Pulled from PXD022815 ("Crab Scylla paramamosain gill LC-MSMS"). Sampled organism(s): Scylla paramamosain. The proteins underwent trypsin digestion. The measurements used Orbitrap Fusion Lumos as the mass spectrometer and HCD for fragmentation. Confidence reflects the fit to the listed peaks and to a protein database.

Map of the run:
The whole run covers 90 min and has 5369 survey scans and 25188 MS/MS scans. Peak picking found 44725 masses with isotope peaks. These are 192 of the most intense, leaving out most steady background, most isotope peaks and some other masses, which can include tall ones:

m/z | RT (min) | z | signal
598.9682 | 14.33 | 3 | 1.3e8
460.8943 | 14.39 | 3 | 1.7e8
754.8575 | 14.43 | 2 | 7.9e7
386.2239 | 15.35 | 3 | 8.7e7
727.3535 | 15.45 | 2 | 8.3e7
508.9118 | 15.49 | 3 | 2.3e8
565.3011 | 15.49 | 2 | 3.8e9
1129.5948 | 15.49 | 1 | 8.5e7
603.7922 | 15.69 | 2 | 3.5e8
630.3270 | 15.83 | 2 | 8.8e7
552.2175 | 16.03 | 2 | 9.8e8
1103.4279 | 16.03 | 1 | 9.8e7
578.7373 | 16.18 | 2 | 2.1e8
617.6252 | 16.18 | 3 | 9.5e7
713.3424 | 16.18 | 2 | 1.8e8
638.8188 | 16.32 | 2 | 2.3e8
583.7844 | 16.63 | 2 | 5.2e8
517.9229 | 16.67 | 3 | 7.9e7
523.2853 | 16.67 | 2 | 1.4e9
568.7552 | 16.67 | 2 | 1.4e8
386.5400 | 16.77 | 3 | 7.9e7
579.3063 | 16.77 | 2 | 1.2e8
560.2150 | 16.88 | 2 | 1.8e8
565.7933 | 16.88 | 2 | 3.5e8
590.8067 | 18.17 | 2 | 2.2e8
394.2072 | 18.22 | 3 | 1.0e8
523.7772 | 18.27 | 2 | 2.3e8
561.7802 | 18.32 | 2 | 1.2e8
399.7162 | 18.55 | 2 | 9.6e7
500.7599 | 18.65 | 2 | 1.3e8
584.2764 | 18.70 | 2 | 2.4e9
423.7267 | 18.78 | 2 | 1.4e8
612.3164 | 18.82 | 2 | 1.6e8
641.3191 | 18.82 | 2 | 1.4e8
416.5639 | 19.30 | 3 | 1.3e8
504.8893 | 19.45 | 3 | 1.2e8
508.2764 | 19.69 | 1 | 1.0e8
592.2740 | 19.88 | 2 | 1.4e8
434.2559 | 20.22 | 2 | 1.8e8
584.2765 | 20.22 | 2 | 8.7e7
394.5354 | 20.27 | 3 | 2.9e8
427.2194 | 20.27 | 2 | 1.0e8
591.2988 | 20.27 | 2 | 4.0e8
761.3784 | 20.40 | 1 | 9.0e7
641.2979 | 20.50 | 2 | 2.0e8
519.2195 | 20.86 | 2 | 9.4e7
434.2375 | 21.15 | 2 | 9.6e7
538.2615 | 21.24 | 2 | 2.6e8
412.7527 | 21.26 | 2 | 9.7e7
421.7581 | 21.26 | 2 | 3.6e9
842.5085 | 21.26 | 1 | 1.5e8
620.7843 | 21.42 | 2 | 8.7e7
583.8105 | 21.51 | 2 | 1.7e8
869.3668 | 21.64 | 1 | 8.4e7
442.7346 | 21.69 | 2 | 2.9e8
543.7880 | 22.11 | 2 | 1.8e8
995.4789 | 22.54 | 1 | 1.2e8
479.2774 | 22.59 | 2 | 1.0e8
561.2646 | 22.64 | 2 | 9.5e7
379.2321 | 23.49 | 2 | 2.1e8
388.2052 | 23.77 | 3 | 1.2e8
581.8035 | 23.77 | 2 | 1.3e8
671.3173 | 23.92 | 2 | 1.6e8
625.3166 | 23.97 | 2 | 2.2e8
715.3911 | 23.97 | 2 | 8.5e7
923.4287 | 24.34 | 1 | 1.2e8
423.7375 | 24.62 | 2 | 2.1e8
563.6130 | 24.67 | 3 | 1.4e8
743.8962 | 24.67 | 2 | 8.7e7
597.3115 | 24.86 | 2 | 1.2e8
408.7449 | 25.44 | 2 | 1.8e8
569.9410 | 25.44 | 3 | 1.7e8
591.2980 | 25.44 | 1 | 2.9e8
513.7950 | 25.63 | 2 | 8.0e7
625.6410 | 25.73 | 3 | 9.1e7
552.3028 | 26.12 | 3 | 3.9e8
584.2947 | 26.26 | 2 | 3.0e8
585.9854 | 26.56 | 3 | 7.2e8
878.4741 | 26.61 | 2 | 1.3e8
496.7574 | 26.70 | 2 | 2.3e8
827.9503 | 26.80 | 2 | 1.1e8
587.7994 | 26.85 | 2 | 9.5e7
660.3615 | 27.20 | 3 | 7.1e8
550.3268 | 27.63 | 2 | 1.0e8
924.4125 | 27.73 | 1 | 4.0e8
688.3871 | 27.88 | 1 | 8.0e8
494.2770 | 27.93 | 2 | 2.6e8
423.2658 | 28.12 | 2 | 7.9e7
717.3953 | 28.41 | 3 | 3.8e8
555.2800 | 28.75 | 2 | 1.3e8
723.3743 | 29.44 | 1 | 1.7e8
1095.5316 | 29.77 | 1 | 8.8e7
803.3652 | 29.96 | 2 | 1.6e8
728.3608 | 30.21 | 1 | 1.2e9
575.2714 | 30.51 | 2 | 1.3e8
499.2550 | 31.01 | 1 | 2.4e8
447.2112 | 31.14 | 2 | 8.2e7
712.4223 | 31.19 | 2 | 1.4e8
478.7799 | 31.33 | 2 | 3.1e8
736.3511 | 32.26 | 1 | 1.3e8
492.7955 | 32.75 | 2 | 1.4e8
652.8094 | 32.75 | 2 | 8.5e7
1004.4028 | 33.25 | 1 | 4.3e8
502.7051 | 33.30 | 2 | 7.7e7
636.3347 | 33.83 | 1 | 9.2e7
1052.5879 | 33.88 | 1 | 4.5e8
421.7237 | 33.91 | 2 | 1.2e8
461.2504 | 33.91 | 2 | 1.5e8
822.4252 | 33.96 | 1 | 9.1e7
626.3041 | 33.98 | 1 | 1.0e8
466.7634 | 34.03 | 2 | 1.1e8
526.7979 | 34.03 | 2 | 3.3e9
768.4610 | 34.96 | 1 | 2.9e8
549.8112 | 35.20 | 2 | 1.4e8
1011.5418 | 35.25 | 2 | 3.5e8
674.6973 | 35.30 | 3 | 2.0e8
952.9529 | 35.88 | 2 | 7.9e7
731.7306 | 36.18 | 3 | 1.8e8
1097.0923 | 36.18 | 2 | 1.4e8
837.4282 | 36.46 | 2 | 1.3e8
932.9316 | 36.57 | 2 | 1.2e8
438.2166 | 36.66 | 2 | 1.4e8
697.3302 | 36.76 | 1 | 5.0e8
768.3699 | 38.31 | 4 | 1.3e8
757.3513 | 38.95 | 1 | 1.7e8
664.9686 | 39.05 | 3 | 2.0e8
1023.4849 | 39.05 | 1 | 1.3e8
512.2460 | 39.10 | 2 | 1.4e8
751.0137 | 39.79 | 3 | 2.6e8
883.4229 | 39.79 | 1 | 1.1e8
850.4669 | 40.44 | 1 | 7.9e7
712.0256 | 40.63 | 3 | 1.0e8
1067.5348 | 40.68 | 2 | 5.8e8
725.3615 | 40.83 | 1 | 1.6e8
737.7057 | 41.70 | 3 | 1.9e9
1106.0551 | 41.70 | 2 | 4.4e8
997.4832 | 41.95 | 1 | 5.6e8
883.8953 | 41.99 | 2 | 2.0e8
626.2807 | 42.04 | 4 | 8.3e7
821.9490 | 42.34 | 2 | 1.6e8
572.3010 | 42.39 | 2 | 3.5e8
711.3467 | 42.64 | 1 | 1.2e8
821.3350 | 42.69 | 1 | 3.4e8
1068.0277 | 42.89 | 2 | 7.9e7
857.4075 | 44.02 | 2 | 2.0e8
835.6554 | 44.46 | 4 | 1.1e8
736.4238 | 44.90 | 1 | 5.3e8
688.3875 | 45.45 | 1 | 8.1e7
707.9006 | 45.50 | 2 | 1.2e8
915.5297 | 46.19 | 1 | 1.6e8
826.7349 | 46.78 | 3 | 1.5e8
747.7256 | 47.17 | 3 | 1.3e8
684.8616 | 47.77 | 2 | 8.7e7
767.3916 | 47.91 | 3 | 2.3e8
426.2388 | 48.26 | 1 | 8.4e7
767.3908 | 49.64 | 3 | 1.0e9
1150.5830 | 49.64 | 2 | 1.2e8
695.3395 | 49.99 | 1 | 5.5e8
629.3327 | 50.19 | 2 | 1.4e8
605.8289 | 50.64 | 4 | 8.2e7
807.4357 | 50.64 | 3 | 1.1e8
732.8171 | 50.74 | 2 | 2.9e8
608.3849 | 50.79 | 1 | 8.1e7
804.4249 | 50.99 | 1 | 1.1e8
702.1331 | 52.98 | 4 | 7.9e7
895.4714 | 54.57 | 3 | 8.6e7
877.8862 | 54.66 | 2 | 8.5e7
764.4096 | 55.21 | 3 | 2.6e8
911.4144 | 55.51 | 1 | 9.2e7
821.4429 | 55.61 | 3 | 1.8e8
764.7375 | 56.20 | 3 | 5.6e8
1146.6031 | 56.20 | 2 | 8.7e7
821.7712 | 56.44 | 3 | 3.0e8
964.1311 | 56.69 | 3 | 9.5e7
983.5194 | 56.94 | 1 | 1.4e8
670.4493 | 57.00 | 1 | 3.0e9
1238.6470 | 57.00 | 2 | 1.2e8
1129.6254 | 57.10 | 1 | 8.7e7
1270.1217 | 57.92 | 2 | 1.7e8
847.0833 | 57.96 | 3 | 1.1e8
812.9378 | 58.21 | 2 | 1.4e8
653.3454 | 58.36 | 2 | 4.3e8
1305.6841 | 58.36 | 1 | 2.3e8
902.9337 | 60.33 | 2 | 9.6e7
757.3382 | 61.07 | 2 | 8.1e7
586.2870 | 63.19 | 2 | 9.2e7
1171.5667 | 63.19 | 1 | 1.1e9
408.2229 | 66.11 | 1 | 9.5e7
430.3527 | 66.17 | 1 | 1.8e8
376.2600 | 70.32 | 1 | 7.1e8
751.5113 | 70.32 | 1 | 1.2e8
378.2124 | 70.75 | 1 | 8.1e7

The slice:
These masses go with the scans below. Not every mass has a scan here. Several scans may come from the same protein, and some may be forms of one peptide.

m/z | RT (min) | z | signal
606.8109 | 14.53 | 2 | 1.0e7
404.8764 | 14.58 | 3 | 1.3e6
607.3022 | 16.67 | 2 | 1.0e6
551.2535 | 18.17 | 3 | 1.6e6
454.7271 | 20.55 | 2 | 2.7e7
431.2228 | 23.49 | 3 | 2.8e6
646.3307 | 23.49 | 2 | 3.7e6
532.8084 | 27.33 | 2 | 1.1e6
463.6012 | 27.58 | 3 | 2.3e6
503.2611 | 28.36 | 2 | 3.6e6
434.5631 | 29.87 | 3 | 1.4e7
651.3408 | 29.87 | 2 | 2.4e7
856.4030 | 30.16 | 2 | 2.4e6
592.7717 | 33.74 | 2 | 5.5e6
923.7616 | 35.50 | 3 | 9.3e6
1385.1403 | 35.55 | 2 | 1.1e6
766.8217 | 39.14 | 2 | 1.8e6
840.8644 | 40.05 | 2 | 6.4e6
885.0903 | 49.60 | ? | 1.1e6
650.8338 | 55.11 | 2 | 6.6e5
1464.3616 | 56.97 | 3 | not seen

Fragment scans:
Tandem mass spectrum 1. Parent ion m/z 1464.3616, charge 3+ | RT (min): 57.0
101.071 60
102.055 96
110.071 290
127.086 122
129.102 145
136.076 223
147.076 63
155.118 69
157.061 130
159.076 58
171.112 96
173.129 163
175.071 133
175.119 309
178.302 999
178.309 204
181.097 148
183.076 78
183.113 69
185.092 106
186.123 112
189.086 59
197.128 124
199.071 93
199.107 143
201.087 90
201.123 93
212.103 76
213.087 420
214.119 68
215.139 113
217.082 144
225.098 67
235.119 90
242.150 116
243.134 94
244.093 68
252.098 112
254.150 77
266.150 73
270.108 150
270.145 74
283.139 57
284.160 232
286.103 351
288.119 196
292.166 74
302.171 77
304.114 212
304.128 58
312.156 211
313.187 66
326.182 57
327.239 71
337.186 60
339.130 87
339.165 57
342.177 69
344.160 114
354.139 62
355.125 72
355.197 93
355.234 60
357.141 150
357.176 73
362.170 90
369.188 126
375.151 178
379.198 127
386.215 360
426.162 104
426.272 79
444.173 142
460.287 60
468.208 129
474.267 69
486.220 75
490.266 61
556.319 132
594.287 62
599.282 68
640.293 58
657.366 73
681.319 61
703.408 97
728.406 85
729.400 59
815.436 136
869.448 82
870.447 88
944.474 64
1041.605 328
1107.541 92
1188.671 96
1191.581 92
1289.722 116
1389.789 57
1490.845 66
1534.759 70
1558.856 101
Proposed sequence: KSSEASITVPDVPTYKTLTEMTEASQN(deam)LEMYESATGIPNR selected as M+1, very weak, 35%; or KSSEASITVPDVPTYKTLTEMTEASQNLEMYESATGIPNR selected as M+2, very weak, 10%; or KSSEASITVPDVPTYKTLTEMTEASQ(deam)NLEMYESATGIPNR selected as M+1, very weak, 10%
Source protein: a variant or close relative of Cryptocyanin (O3P69_003805, A0AAW0UDB6), if the peptide is right
Peak identities (first sequence):
y3 386.22
y1 175.12
immonium Y 136.08
b2-NH3 199.11
y8 815.44
y5 556.32
y3-NH3 369.19
immonium E 102.06
y10 1107.54
y7 728.41
b5-NH3 486.22
y6 657.37
y9 944.47
immonium Q 101.07

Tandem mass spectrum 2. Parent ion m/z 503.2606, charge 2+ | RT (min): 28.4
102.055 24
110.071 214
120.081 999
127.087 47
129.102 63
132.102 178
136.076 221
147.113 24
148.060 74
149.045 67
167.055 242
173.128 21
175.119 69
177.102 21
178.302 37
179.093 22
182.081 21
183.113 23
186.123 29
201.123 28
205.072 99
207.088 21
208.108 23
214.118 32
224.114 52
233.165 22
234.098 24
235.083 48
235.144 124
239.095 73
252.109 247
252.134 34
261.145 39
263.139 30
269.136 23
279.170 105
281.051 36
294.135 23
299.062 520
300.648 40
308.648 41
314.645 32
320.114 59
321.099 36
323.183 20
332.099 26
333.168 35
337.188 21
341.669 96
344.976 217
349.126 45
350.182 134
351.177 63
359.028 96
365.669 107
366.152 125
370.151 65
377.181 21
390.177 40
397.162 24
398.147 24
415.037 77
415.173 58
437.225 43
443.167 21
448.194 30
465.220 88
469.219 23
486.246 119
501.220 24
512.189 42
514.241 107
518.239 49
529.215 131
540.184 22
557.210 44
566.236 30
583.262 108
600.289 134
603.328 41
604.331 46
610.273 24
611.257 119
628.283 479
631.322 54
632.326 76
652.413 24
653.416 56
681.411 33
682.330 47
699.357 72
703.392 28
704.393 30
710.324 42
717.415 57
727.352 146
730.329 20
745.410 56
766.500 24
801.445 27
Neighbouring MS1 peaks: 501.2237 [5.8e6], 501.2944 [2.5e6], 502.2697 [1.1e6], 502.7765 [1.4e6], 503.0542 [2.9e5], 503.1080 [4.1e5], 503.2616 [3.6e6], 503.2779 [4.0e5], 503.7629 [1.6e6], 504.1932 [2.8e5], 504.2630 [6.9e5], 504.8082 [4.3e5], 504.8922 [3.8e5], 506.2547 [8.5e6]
Proposed sequence: VYNHNVFL, weak, 50%; or VYNHNVFI, weak, 50%
Source protein: a variant or close relative of Cryptocyanin (O3P69_003805, A0AAW0UDB6)
Peak identities (first sequence):
immonium F 120.08
b5 628.28
immonium Y 136.08
immonium H 110.07
y1 132.10
b6 727.35
a5 600.29
internal YNHN 529.22
internal NHN 366.15
a2 235.14
b5-NH3 611.26
a4 486.25
b4 514.24
y2 279.17
internal NHNV 465.22
a6 699.36
internal HNV 351.18
internal YNH 415.17
b6-NH3 710.32
b5(2+) 314.65
b2 263.14
b5-H2O 610.27
b3 377.18

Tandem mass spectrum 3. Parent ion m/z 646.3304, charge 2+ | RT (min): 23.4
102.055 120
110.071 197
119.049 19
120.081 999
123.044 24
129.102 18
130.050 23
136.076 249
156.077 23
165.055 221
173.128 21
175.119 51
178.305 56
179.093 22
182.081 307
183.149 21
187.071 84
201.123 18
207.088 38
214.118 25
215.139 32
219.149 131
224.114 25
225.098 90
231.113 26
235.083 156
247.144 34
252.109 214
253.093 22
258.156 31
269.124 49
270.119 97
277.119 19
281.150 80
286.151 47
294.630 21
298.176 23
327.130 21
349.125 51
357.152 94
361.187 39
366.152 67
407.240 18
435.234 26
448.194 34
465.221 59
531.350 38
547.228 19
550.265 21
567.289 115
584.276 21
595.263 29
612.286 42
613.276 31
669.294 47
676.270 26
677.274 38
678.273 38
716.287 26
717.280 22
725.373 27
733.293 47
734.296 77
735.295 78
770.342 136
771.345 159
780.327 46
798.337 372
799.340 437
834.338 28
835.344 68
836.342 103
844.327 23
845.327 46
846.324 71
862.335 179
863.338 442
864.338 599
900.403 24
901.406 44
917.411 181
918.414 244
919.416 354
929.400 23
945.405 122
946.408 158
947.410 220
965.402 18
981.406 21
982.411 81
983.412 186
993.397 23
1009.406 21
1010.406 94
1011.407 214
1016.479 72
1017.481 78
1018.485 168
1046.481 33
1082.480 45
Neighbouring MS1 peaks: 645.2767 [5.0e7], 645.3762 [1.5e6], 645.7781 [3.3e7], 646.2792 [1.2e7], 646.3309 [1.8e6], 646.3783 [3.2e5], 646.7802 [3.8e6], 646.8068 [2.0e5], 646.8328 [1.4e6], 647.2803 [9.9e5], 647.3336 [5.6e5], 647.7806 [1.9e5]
Proposed sequence: NHNVFIPISHN, strong, 85%
Source protein: a variant or close relative of Cryptocyanin (O3P69_003805, A0AAW0UDB6)
Peak identities:
immonium F 120.08
b2 252.11
immonium H 110.07
b2-NH3 235.08
y5 567.29
y2 270.12
y3 357.15
b3 366.15
b4 465.22
b3-NH3 349.13
b5 612.29
internal NVF 361.19
b4-NH3 448.19
b5-NH3 595.26
b6 725.37
internal PISH 435.23
a2 224.11
internal PIS 298.18
y2-NH3 253.09
y5-NH3 550.27

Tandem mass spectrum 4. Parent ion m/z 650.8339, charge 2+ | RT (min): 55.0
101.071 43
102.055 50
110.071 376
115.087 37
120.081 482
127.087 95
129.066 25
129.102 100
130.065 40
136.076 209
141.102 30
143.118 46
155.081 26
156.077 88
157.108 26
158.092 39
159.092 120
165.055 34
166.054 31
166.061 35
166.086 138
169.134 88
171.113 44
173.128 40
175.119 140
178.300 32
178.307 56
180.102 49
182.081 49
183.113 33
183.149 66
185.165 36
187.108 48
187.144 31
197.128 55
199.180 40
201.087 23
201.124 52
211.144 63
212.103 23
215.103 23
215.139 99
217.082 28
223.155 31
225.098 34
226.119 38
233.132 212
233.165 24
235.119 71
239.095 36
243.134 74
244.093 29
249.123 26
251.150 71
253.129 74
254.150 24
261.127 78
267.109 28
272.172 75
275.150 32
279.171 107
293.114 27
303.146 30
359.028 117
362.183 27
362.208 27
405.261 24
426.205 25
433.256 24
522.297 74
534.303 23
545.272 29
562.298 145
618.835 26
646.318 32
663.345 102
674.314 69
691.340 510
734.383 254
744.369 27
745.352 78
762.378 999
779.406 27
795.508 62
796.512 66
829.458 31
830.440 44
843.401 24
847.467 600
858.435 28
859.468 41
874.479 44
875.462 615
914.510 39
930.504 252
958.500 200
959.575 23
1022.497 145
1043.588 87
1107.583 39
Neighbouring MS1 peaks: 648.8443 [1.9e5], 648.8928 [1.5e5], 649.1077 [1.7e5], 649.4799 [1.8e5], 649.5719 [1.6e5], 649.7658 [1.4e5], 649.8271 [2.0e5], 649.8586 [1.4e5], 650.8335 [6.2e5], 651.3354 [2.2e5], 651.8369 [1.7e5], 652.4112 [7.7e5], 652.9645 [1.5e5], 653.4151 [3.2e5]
Proposed sequence: RYLEEAIM(ox)LF, very strong, 99%
Source protein: a variant or close relative of Cryptocyanin (O3P69_003805, A0AAW0UDB6)
Peak identities:
b6 762.38
b7 875.46
a7 847.47
b5 691.34
immonium F 120.08
a6 734.38
immonium Y 136.08
b8-CH4SO 958.50
b4 562.30
b8 1022.50
y1 166.09
y2 279.17
a5 663.35
b6-NH3 745.35
b5-NH3 674.31
immonium E 102.06
b2-NH3 303.15
b4-NH3 545.27
b7-NH3 858.44
b6-H2O 744.37
y3-CH4SO 362.21
precursor-CH4SO(2+) 618.84
y3 426.21
a3 405.26
b3 433.26
a4 534.30

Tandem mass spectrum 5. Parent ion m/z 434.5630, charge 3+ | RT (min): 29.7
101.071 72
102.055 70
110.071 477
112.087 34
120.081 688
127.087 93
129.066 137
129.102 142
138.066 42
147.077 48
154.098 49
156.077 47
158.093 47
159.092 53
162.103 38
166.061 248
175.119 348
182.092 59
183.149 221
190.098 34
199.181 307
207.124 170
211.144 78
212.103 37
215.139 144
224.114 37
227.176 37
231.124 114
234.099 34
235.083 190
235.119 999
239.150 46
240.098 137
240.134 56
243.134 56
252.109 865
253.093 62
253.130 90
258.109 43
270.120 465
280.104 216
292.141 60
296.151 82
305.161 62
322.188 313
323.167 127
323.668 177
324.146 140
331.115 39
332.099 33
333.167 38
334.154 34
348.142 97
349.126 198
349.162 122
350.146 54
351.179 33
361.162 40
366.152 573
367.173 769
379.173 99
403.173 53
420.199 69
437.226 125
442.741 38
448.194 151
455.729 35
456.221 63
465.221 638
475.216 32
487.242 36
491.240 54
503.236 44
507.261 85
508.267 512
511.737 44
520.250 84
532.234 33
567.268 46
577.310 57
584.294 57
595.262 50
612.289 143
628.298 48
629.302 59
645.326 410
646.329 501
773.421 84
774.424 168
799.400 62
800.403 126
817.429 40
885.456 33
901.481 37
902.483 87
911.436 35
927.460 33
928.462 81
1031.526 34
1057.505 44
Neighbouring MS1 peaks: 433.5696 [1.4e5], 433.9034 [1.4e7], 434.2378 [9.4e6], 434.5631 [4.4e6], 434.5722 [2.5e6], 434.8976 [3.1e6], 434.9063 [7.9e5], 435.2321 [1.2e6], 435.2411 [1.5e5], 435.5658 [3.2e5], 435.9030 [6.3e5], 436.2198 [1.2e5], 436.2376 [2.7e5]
Proposed sequence: NHNVFIPIPHN, very strong, 99%
Source protein: a variant or close relative of Cryptocyanin (O3P69_003805, A0AAW0UDB6)
Peak identities:
internal PH 235.12
b2 252.11
y3 367.17
immonium F 120.08
b4 465.22
b3 366.15
b9-NH3(2+) 508.27
immonium H 110.07
y2 270.12
internal IP-CO 183.15
b3-NH3 349.13
b2-NH3 235.08
internal PH-CO 207.12
b4-NH3 448.19
b5 612.29
a4 437.23
y3-H2O 349.16
b3-H2O 348.14
internal IP 211.14
y2-NH3 253.09
y5 577.31
a5 584.29
y3-NH3 350.15
b5-NH3 595.26
a2 224.11
b2-H2O 234.10
internal HNV 351.18

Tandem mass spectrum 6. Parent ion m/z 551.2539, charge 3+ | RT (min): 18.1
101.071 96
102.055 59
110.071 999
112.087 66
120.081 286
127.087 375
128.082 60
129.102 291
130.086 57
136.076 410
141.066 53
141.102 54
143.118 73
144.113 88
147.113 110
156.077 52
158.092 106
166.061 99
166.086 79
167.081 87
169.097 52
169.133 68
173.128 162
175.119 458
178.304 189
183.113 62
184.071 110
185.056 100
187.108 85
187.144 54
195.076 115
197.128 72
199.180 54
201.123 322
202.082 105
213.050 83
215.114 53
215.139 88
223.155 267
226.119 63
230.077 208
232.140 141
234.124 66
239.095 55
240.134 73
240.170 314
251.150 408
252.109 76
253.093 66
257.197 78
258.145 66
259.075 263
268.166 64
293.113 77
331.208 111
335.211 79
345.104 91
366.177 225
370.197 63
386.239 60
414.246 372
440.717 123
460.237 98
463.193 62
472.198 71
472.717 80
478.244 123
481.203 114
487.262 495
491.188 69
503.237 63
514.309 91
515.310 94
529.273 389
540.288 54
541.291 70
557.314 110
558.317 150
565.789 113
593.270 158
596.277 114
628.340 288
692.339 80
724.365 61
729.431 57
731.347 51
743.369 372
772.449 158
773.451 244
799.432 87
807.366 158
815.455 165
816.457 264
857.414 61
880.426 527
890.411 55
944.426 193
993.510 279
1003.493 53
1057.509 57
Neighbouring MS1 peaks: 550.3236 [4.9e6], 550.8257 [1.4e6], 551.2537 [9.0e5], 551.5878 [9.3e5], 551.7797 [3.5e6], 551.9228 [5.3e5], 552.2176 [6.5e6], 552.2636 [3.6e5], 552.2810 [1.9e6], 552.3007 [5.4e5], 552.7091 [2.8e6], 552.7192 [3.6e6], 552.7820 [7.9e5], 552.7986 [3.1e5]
Proposed sequence: NDDIHLHDVDM(ox)VGR, very strong, 99%
Source protein: a variant or close relative of Cryptocyanin (O3P69_003805, A0AAW0UDB6)
Peak identities:
immonium H 110.07
y8-CH4SO 880.43
y1 175.12
y5-CH4SO 529.27
y4-CH4SO 414.25
y7-CH4SO 743.37
y6-CH4SO 628.34
y9-CH4SO 993.51
internal DIH 366.18
b2 230.08
y8 944.43
y7 807.37
y5 593.27
y2 232.14
y4 478.24
y8-CH4SO(2+) 440.72
internal DDIH 481.20
y3 331.21
y1-NH3 158.09
a2 202.08
b3 345.10
b2-NH3 213.05
y8(2+) 472.72
y6 692.34
b8-NH3(2+) 472.20
immonium R-NH3 112.09
internal HLHD 503.24
y9 1057.51
y2-NH3 215.11

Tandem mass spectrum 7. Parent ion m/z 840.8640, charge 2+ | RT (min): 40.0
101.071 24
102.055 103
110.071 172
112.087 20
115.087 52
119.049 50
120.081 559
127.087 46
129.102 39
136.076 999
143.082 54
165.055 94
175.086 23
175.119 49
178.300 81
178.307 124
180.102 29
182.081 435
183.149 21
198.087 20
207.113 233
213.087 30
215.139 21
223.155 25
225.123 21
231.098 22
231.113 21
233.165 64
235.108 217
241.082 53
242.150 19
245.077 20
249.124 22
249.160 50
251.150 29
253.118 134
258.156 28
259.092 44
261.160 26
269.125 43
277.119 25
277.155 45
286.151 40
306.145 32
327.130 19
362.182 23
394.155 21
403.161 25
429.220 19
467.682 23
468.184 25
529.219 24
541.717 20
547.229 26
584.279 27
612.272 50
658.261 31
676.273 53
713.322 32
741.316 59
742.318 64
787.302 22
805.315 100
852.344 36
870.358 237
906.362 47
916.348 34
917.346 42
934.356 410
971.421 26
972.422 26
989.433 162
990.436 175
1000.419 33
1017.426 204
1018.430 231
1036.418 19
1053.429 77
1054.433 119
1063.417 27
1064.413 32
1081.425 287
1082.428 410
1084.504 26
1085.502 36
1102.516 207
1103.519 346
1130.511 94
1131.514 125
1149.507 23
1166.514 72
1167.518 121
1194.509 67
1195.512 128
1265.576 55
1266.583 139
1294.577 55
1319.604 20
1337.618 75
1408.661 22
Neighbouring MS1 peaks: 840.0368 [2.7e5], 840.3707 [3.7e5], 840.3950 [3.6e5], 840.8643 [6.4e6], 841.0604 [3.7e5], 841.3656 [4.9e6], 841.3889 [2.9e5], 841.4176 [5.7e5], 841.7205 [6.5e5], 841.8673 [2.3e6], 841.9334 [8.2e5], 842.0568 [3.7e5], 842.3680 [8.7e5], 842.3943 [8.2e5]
Proposed sequence: ERM(ox)NEEEFIYAAY, very strong, 99%
Source protein: a variant or close relative of Cryptocyanin (O3P69_003805, A0AAW0UDB6)
Peak identities:
immonium Y 136.08
immonium F 120.08
y1 182.08
b7 934.36
b8 1081.43
b7-CH4SO 870.36
b8-CH4SO M+1 1018.43
y2-H2O 235.11
b8-CH4SO 1017.43
y2 253.12
b9-CH4SO M+1 1131.51
a1 102.06
b6 805.32
b9-CH4SO 1130.51
a8 1053.43
a9 1166.51
b9 1194.51
b12-H2O(2+) 741.32
b5 676.27
b5-CH4SO 612.27
a7 906.36
b2-NH3 269.13
b2 286.15
b7-H2O 916.35
y3-H2O 306.15
b8-H2O M+1 1064.41
b5-H2O 658.26
a2 258.16
b8-H2O 1063.42
b4 547.23
b6(2+) 403.16
b7(2+) M+1 468.18
b4-H2O 529.22
b7(2+) 467.68
b6-H2O 787.30
b6-H2O(2+) 394.16
immonium R-NH3 112.09

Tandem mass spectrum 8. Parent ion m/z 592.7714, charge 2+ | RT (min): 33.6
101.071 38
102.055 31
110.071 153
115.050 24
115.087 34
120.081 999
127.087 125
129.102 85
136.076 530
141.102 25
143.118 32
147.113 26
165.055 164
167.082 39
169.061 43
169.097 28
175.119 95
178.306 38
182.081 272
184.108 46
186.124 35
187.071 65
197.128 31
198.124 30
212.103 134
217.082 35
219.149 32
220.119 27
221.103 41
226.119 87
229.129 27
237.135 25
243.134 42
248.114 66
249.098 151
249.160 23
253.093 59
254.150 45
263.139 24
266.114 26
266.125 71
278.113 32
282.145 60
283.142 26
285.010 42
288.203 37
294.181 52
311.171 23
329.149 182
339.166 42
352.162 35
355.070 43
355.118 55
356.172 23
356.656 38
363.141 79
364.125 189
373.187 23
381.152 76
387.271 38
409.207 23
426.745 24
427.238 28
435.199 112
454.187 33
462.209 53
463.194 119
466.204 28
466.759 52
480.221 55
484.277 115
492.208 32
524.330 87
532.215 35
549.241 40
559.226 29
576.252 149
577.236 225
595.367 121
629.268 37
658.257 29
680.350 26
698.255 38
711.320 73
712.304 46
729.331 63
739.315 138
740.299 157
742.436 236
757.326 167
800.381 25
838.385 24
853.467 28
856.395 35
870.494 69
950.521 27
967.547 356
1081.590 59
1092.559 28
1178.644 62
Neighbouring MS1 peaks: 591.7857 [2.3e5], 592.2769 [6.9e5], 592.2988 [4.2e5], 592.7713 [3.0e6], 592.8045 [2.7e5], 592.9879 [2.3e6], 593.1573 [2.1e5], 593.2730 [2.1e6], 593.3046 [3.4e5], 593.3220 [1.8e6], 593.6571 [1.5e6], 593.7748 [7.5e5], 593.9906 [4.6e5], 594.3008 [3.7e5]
Proposed sequence: QHDVNYVFY, very strong, 99%
Source protein: Cryptocyanin (O3P69_003805, A0AAW0UDB6)
Peak identities:
immonium F 120.08
immonium Y 136.08
y1 182.08
b5-NH3 577.24
b3-NH3 364.13
y2 329.15
b6 757.33
b6-NH3 740.30
immonium H 110.07
b2-NH3 249.10
b5-H2O 576.25
b6-H2O 739.32
b4-NH3 463.19
b3-H2O 363.14
b3 381.15
b2 266.13
b2-H2O 248.11
a6 729.33
internal HD 253.09
b4 480.22
b4-H2O 462.21
a1 101.07
b7 856.40
internal HDV 352.16
internal NY 278.11
internal DVNY 492.21
internal HDVN 466.20
internal YV 263.14
b7-H2O 838.39

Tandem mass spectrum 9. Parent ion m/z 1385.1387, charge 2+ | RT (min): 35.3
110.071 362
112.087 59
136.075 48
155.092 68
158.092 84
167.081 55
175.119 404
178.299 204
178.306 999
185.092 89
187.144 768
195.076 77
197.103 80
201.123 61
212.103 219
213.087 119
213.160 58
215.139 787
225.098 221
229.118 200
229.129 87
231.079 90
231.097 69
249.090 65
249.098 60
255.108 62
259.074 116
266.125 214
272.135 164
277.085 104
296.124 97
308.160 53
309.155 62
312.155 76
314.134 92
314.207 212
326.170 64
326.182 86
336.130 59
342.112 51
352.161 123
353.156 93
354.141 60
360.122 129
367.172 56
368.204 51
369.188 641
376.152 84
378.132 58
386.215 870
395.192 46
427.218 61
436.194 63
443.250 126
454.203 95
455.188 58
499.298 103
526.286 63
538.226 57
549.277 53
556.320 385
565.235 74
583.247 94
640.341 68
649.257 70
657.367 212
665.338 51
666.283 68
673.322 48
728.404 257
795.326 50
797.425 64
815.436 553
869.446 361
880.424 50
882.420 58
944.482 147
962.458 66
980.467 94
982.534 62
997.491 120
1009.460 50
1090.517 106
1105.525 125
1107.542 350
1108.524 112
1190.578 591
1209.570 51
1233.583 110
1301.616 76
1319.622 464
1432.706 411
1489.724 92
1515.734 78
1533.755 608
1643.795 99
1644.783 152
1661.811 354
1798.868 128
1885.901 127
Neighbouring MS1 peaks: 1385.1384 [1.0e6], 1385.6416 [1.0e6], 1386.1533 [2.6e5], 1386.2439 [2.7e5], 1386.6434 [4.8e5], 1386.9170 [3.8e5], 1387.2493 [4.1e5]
Proposed sequence: TLVEM(ox)TESHQTLEM(ox)YESATGIPNR, very strong, 99%
Source protein: a variant or close relative of Cryptocyanin (O3P69_003805, A0AAW0UDB6)
Peak identities:
y3 386.22
b2 215.14
a2 187.14
y3-NH3 369.19
y14-CH4SO 1533.76
y11-CH4SO 1190.58
y8 815.44
y12-CH4SO 1319.62
y13-CH4SO 1432.71
y1 175.12
y5 556.32
immonium H 110.07
y15-CH4SO 1661.81
y10 1107.54
y7 728.40
internal SH 225.10
internal PN 212.10
internal HQ 266.13
y6 657.37
b3 314.21
internal VE 229.12
y2-NH3 272.14
y9 944.48
internal EM(ox)T-H2O 360.12
y16-CH4SO 1798.87
y17-CH4SO 1885.90
b4 443.25
internal TE-H2O 213.09
internal EM(ox)-H2O 259.07
b10-CH4SO 1108.52
internal EM(ox) 277.09
y4 499.30
internal SHQT 454.20
b9-CH4SO 980.47
internal SHQ 353.16
internal M(ox)T-H2O 231.08
internal VEM(ox) 376.15
y1-NH3 158.09
internal SH-CO 197.10
internal TE 231.10
y6-NH3 640.34
internal M(ox)T 249.09
y8-H2O 797.43
b5-CH4SO 526.29
internal VE-CO 201.12
internal ESH 354.14
internal ESH-H2O 336.13
immonium R-NH3 112.09
internal LV 213.16
internal EM(ox)T 378.13
internal TESH 455.19
internal HQT 367.17
b11-CH4SO 1209.57
y3-H2O 368.20
b6-H2O 673.32
immonium Y 136.08

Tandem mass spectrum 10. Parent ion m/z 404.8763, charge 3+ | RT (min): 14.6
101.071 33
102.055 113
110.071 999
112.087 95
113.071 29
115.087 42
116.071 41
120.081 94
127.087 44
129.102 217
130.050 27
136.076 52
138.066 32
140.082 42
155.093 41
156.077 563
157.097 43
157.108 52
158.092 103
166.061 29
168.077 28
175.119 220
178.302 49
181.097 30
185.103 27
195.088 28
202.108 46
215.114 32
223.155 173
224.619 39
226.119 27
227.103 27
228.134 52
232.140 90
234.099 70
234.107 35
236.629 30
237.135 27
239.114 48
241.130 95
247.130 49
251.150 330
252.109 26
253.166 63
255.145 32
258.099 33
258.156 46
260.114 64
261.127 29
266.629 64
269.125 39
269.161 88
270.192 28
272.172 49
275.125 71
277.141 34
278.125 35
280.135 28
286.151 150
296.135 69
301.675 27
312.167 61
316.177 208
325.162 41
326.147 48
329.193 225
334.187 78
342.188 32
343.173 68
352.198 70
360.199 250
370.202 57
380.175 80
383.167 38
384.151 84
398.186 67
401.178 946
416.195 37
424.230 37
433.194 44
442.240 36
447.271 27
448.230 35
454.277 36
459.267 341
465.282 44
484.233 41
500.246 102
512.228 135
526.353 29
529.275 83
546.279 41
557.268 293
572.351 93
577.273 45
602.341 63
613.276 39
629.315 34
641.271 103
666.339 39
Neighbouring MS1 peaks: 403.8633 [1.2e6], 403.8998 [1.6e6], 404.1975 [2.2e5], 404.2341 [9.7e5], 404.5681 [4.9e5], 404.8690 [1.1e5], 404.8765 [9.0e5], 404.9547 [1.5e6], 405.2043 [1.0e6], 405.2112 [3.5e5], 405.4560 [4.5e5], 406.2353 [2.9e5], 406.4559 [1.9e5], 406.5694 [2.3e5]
Proposed sequence: HLM(ox)NELVQGR, very strong, 99%
Source protein: a variant or close relative of Cryptocyanin (O3P69_003805, A0AAW0UDB6)
Peak identities:
immonium H 110.07
y4 459.27
b2 251.15
y3 360.20
y1 175.12
a2 223.16
b4 512.23
immonium E 102.06
b5 641.27
y1-NH3 158.09
immonium R-NH3 112.09
y5 572.35
y2 232.14
y9-H2O(2+) 529.28
b3-H2O 380.18
b3-CH4SO 334.19
y3-NH3 343.17
b3 398.19
y1-H2O 157.11
b5-CH4SO 577.27
a4 484.23
a5 613.28
y4-NH3 442.24
b4-CH4SO 448.23
immonium Q 101.07
y2-NH3 215.11
y3-H2O 342.19

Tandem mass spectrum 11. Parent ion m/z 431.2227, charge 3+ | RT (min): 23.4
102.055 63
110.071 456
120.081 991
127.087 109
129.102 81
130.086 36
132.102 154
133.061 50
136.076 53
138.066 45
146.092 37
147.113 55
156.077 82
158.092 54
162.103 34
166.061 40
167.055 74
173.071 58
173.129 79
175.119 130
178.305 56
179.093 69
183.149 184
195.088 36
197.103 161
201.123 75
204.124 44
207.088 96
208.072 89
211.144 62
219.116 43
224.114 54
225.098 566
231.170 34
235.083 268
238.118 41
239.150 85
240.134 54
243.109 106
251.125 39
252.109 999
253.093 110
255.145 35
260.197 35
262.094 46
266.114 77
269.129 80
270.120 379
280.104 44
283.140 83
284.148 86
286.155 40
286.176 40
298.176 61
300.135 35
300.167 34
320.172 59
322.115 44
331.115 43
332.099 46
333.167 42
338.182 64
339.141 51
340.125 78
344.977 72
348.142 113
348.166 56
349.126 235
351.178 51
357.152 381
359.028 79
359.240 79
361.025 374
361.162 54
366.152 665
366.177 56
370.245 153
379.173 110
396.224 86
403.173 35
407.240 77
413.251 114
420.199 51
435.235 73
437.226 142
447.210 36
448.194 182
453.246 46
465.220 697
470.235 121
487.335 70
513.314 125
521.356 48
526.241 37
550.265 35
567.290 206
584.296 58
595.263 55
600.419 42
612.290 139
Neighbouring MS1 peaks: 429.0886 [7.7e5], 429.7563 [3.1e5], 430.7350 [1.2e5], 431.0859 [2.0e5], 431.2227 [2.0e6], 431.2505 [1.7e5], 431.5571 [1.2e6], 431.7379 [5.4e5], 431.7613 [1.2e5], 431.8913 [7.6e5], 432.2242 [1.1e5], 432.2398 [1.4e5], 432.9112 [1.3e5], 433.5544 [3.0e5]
The same neutral mass as scan 3, at another charge and at about the same time. Shared peaks include scan 3's b2, b3, b4, b5, y2, y3 and y5.
Proposed sequence: NHNVFIPISHN, very strong, 99%
Source protein: a variant or close relative of Cryptocyanin (O3P69_003805, A0AAW0UDB6)
Peak identities:
b2 252.11
immonium F 120.08
b4 465.22
b3 366.15
internal SH 225.10
immonium H 110.07
y3 357.15
y2 270.12
b2-NH3 235.08
b3-NH3 349.13
y5 567.29
internal IP-CO 183.15
b4-NH3 448.19
internal SH-CO 197.10
a4 437.23
b5 612.29
y4 470.24
b3-H2O 348.14
y2-NH3 253.09
internal SH-H2O 207.09
y5(2+) 284.15
internal IS-CO 173.13
y3-NH3 340.13
internal IS 201.12
internal PISH 435.24
internal ISH 338.18
internal IP 211.14
internal PIS 298.18
internal ISH-H2O 320.17
a5 584.30
b5-NH3 595.26
a2 224.11
y3-H2O 339.14
internal HNV 351.18
y1 133.06
b4-H2O 447.21
y5-NH3 550.27

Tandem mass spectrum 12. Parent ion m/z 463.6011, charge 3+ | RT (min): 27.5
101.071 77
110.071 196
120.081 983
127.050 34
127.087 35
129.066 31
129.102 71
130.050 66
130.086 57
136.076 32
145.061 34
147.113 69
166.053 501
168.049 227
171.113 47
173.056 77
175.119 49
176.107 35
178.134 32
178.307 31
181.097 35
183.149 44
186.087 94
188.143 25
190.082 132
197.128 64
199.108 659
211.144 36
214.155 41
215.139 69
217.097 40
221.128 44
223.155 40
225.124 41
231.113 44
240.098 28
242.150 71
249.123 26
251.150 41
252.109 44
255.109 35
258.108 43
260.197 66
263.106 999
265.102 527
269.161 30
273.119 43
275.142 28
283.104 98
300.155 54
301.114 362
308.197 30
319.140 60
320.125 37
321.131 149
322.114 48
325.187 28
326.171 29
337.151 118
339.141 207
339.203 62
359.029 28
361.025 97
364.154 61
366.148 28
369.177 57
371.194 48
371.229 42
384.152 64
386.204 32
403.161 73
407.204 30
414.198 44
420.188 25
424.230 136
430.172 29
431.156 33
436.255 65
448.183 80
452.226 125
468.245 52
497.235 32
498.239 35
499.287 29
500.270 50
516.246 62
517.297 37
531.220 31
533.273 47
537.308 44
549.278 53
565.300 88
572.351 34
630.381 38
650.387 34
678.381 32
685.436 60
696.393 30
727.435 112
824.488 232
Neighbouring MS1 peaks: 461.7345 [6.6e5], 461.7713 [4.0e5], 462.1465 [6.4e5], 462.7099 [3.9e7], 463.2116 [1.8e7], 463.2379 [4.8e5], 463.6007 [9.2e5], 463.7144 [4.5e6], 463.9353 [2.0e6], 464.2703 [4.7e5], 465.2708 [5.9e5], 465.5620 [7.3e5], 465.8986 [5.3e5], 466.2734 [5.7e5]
Proposed sequence: ISNHLPPLQELK, strong, 90%
Source protein: a variant or close relative of Cryptocyanin (O3P69_003805, A0AAW0UDB6)
Peak identities:
y7 824.49
immonium H 110.07
a4 424.23
b4 452.23
y6 727.44
immonium Q 101.07
y1-H2O 129.10
y1 147.11
y2 260.20
y1-NH3 130.09
y4-NH3 500.27
y3-H2O 371.23
y5 630.38
y4 517.30
y4-H2O 499.29

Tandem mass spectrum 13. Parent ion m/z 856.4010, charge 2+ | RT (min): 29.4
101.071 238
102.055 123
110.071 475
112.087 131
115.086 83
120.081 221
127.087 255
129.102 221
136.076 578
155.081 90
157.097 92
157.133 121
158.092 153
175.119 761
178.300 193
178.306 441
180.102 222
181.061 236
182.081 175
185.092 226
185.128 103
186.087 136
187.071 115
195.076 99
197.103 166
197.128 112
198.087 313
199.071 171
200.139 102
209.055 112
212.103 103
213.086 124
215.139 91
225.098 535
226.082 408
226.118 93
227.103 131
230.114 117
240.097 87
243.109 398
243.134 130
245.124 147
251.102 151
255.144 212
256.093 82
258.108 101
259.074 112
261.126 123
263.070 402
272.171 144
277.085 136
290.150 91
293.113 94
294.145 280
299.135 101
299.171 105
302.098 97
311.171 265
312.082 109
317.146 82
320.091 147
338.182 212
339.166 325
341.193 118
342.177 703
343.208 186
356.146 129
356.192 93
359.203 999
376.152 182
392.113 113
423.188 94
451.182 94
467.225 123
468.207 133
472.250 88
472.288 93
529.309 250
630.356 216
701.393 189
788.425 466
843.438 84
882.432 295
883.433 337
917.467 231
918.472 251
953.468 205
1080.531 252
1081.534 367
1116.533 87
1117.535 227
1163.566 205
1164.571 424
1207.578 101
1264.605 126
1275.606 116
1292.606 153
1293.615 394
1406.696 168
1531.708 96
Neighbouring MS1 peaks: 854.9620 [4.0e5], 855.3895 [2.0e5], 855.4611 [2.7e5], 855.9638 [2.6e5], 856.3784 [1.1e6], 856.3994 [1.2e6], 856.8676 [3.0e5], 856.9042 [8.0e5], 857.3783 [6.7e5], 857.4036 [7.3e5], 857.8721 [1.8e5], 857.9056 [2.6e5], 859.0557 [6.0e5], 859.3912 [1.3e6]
Proposed sequence: QNLEM(ox)YESATGIPSR, very strong, 99%
Source protein: a variant or close relative of Cryptocyanin (O3P69_003805, A0AAW0UDB6)
Peak identities:
y3 359.20
y1 175.12
y3-NH3 342.18
immonium Y 136.08
b2-H2O 225.10
y8 788.43
b2-NH3 226.08
b2 243.11
b3-NH3 339.17
y10 1080.53
y9 M+1 918.47
y5 529.31
a1 101.07
y9 917.47
y6 630.36
b3-H2O 338.18
y11-CH4SO 1163.57
y7 701.39
y1-NH3 158.09
y12-CH4SO 1292.61
y2-NH3 245.12
b4-NH3 468.21
immonium R-NH3 112.09
immonium E 102.06
b4-H2O 467.23
y3-H2O 341.19
internal ATG 230.11
internal ATG-H2O 212.10
internal YESA 451.18
b3 356.19
y4 472.29
internal SATG 317.15

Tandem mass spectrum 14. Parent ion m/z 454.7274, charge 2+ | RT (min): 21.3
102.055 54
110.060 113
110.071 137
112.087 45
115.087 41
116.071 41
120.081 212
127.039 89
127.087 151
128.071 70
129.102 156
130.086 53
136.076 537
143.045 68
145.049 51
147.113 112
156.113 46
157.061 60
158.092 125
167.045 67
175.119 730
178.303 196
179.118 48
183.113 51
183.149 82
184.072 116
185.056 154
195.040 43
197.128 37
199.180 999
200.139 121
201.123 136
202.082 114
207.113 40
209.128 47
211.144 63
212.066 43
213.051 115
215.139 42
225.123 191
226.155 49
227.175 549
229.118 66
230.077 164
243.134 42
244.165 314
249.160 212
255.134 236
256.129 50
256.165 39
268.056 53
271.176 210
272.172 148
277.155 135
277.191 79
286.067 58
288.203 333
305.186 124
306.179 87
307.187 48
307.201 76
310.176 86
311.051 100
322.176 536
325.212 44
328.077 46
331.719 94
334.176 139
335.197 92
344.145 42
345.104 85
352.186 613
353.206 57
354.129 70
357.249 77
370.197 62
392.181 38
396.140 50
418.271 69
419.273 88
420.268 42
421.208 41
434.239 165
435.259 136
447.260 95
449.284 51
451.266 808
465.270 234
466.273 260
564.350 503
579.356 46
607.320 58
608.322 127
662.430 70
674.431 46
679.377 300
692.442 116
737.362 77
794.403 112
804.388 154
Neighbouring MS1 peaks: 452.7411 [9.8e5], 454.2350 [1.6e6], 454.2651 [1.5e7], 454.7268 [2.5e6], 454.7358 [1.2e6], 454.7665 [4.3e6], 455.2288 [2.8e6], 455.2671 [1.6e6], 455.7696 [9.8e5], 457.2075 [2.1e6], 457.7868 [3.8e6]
Proposed sequence: NDDIYLR, very strong, 99%
Source protein: a variant or close relative of Cryptocyanin (O3P69_003805, A0AAW0UDB6)
Peak identities:
y3 451.27
y1 175.12
immonium Y 136.08
y4 564.35
y2 288.20
y5 679.38
y2-NH3 271.18
y3-NH3 434.24
b2 230.08
y1-NH3 158.09
b2-NH3 213.05
a2 202.08
y6 794.40
b3 345.10
b3-NH3 328.08
immonium R-NH3 112.09
b2-H2O 212.07
internal DDI 344.15
internal DIY 392.18

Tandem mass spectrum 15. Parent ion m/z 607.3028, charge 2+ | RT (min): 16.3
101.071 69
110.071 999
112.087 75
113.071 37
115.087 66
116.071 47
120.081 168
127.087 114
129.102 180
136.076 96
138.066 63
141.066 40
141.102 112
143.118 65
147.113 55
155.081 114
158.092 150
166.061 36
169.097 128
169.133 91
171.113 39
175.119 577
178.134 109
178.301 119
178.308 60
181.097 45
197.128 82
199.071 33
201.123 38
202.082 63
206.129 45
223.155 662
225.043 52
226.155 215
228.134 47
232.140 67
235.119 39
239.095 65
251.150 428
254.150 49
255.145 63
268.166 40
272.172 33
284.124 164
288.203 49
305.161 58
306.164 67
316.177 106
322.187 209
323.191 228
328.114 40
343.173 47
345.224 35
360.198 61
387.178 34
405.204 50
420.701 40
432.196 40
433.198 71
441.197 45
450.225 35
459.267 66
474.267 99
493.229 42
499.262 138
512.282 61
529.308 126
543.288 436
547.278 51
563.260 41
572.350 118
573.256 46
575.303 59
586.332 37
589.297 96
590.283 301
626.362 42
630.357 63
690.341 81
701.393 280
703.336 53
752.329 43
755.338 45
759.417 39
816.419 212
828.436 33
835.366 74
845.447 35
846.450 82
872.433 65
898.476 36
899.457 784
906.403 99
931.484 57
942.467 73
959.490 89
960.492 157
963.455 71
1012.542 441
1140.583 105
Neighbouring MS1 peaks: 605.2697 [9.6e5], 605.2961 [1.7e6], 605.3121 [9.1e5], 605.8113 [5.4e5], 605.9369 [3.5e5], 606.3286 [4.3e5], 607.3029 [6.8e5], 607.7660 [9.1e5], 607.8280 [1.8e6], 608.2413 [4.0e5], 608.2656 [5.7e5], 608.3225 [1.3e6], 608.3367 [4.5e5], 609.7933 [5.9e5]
Compared with scan 10, this peptide measures about 0.98 Da heavier. Recurring here: scan 10's b2, y1, y2, y3, y4 and y5.
Proposed sequence: HLM(ox)N(deam)ELVQGR, very strong, 99%
Source protein: a variant or close relative of Cryptocyanin (O3P69_003805, A0AAW0UDB6)
Peak identities:
immonium H 110.07
y8-CH4SO 899.46
a2 223.16
y1 175.12
y9-CH4SO 1012.54
b2 251.15
y6 701.39
y7 816.42
y1-NH3 158.09
y5 572.35
immonium R-NH3 112.09
y8 963.46
immonium Q 101.07
y2 232.14
y4 459.27
y3 360.20
precursor-CH4SO(2+) 575.30
y3-NH3 343.17
b6 755.34

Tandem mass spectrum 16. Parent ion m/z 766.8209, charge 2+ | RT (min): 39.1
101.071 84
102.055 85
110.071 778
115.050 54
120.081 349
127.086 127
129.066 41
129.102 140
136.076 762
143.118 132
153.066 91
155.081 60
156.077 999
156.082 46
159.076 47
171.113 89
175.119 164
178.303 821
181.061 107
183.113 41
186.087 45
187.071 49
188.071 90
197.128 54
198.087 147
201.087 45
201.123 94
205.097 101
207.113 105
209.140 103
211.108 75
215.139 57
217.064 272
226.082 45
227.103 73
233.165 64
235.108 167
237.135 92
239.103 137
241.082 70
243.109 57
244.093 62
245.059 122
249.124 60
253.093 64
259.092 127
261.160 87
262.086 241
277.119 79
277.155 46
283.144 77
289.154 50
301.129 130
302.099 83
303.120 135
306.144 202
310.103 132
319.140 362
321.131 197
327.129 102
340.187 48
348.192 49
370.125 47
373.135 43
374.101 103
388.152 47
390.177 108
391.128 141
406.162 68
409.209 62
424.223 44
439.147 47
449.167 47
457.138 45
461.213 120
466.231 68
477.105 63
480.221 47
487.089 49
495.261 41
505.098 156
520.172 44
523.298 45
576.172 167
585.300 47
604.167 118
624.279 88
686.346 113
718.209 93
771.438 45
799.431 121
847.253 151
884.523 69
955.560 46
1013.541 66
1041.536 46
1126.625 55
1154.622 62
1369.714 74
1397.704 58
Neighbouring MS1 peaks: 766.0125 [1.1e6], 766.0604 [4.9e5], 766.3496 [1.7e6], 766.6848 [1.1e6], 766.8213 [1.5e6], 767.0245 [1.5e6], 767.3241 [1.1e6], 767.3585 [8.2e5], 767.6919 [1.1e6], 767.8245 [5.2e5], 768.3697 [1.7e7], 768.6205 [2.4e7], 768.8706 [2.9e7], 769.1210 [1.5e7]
Proposed sequence: M(ox)NEEEFIYAAYH, very strong, 99%
Source protein: a variant or close relative of Cryptocyanin (O3P69_003805, A0AAW0UDB6)
Peak identities:
y1 156.08
immonium H 110.07
immonium Y 136.08
y2 319.14
immonium F 120.08
b2 262.09
internal YAA 306.14
b2-CH4SO 198.09
b3 391.13
y2-H2O 301.13
b2-NH3 245.06
y4 461.21
y3 390.18
b3-NH3 374.10
b3-CH4SO 327.13
y5 624.28
immonium E 102.06
internal EEF 406.16
internal IYA 348.19
internal EEF-H2O 388.15
b4 520.17
internal FIY 424.22
internal NEE 373.14
internal FIYA 495.26

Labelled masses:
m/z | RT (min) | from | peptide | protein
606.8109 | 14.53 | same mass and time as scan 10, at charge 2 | HLM(ox)NELVQGR | a variant or close relative of Cryptocyanin (A0AAW0UDB6)
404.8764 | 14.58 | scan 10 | HLM(ox)NELVQGR | a variant or close relative of Cryptocyanin (A0AAW0UDB6)
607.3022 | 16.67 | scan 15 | HLM(ox)N(deam)ELVQGR | a variant or close relative of Cryptocyanin (A0AAW0UDB6)
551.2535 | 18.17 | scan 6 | NDDIHLHDVDM(ox)VGR | a variant or close relative of Cryptocyanin (A0AAW0UDB6)
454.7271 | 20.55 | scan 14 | NDDIYLR | a variant or close relative of Cryptocyanin (A0AAW0UDB6)
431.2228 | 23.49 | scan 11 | NHNVFIPISHN | a variant or close relative of Cryptocyanin (A0AAW0UDB6)
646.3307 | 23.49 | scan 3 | NHNVFIPISHN | a variant or close relative of Cryptocyanin (A0AAW0UDB6)
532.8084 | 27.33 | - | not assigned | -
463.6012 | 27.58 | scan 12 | ISNHLPPLQELK | a variant or close relative of Cryptocyanin (A0AAW0UDB6)
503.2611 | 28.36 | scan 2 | VYNHNVFL (I or L uncertain) | a variant or close relative of Cryptocyanin (A0AAW0UDB6)
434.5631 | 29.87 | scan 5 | NHNVFIPIPHN | a variant or close relative of Cryptocyanin (A0AAW0UDB6)
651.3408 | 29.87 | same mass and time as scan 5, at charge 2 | NHNVFIPIPHN | a variant or close relative of Cryptocyanin (A0AAW0UDB6)
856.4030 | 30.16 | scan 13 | QNLEM(ox)YESATGIPSR | a variant or close relative of Cryptocyanin (A0AAW0UDB6)
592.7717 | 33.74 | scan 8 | QHDVNYVFY | Cryptocyanin (A0AAW0UDB6)
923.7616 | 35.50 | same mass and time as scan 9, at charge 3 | TLVEM(ox)TESHQTLEM(ox)YESATGIPNR | a variant or close relative of Cryptocyanin (A0AAW0UDB6)
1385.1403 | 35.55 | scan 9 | TLVEM(ox)TESHQTLEM(ox)YESATGIPNR | a variant or close relative of Cryptocyanin (A0AAW0UDB6)
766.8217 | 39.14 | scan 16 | M(ox)NEEEFIYAAYH | a variant or close relative of Cryptocyanin (A0AAW0UDB6)
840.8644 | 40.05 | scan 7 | ERM(ox)NEEEFIYAAY | a variant or close relative of Cryptocyanin (A0AAW0UDB6)
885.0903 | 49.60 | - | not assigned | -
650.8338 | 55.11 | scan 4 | RYLEEAIM(ox)LF | a variant or close relative of Cryptocyanin (A0AAW0UDB6)
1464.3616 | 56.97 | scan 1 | KSSEASITVPDVPTYKTLTEMTEASQN(deam)LEMYESATGIPNR selected as M+1 (only a guess) | a variant or close relative of Cryptocyanin (A0AAW0UDB6), if the peptide is right

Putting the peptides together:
- Scans 2, 3, 4, 5, 6, 7, 8, 9, 10, 11, 12, 13, 14, 15 and 16: 13 peptides of Cryptocyanin (O3P69_003805, A0AAW0UDB6) or of its close relatives. Scan 1 may belong here too.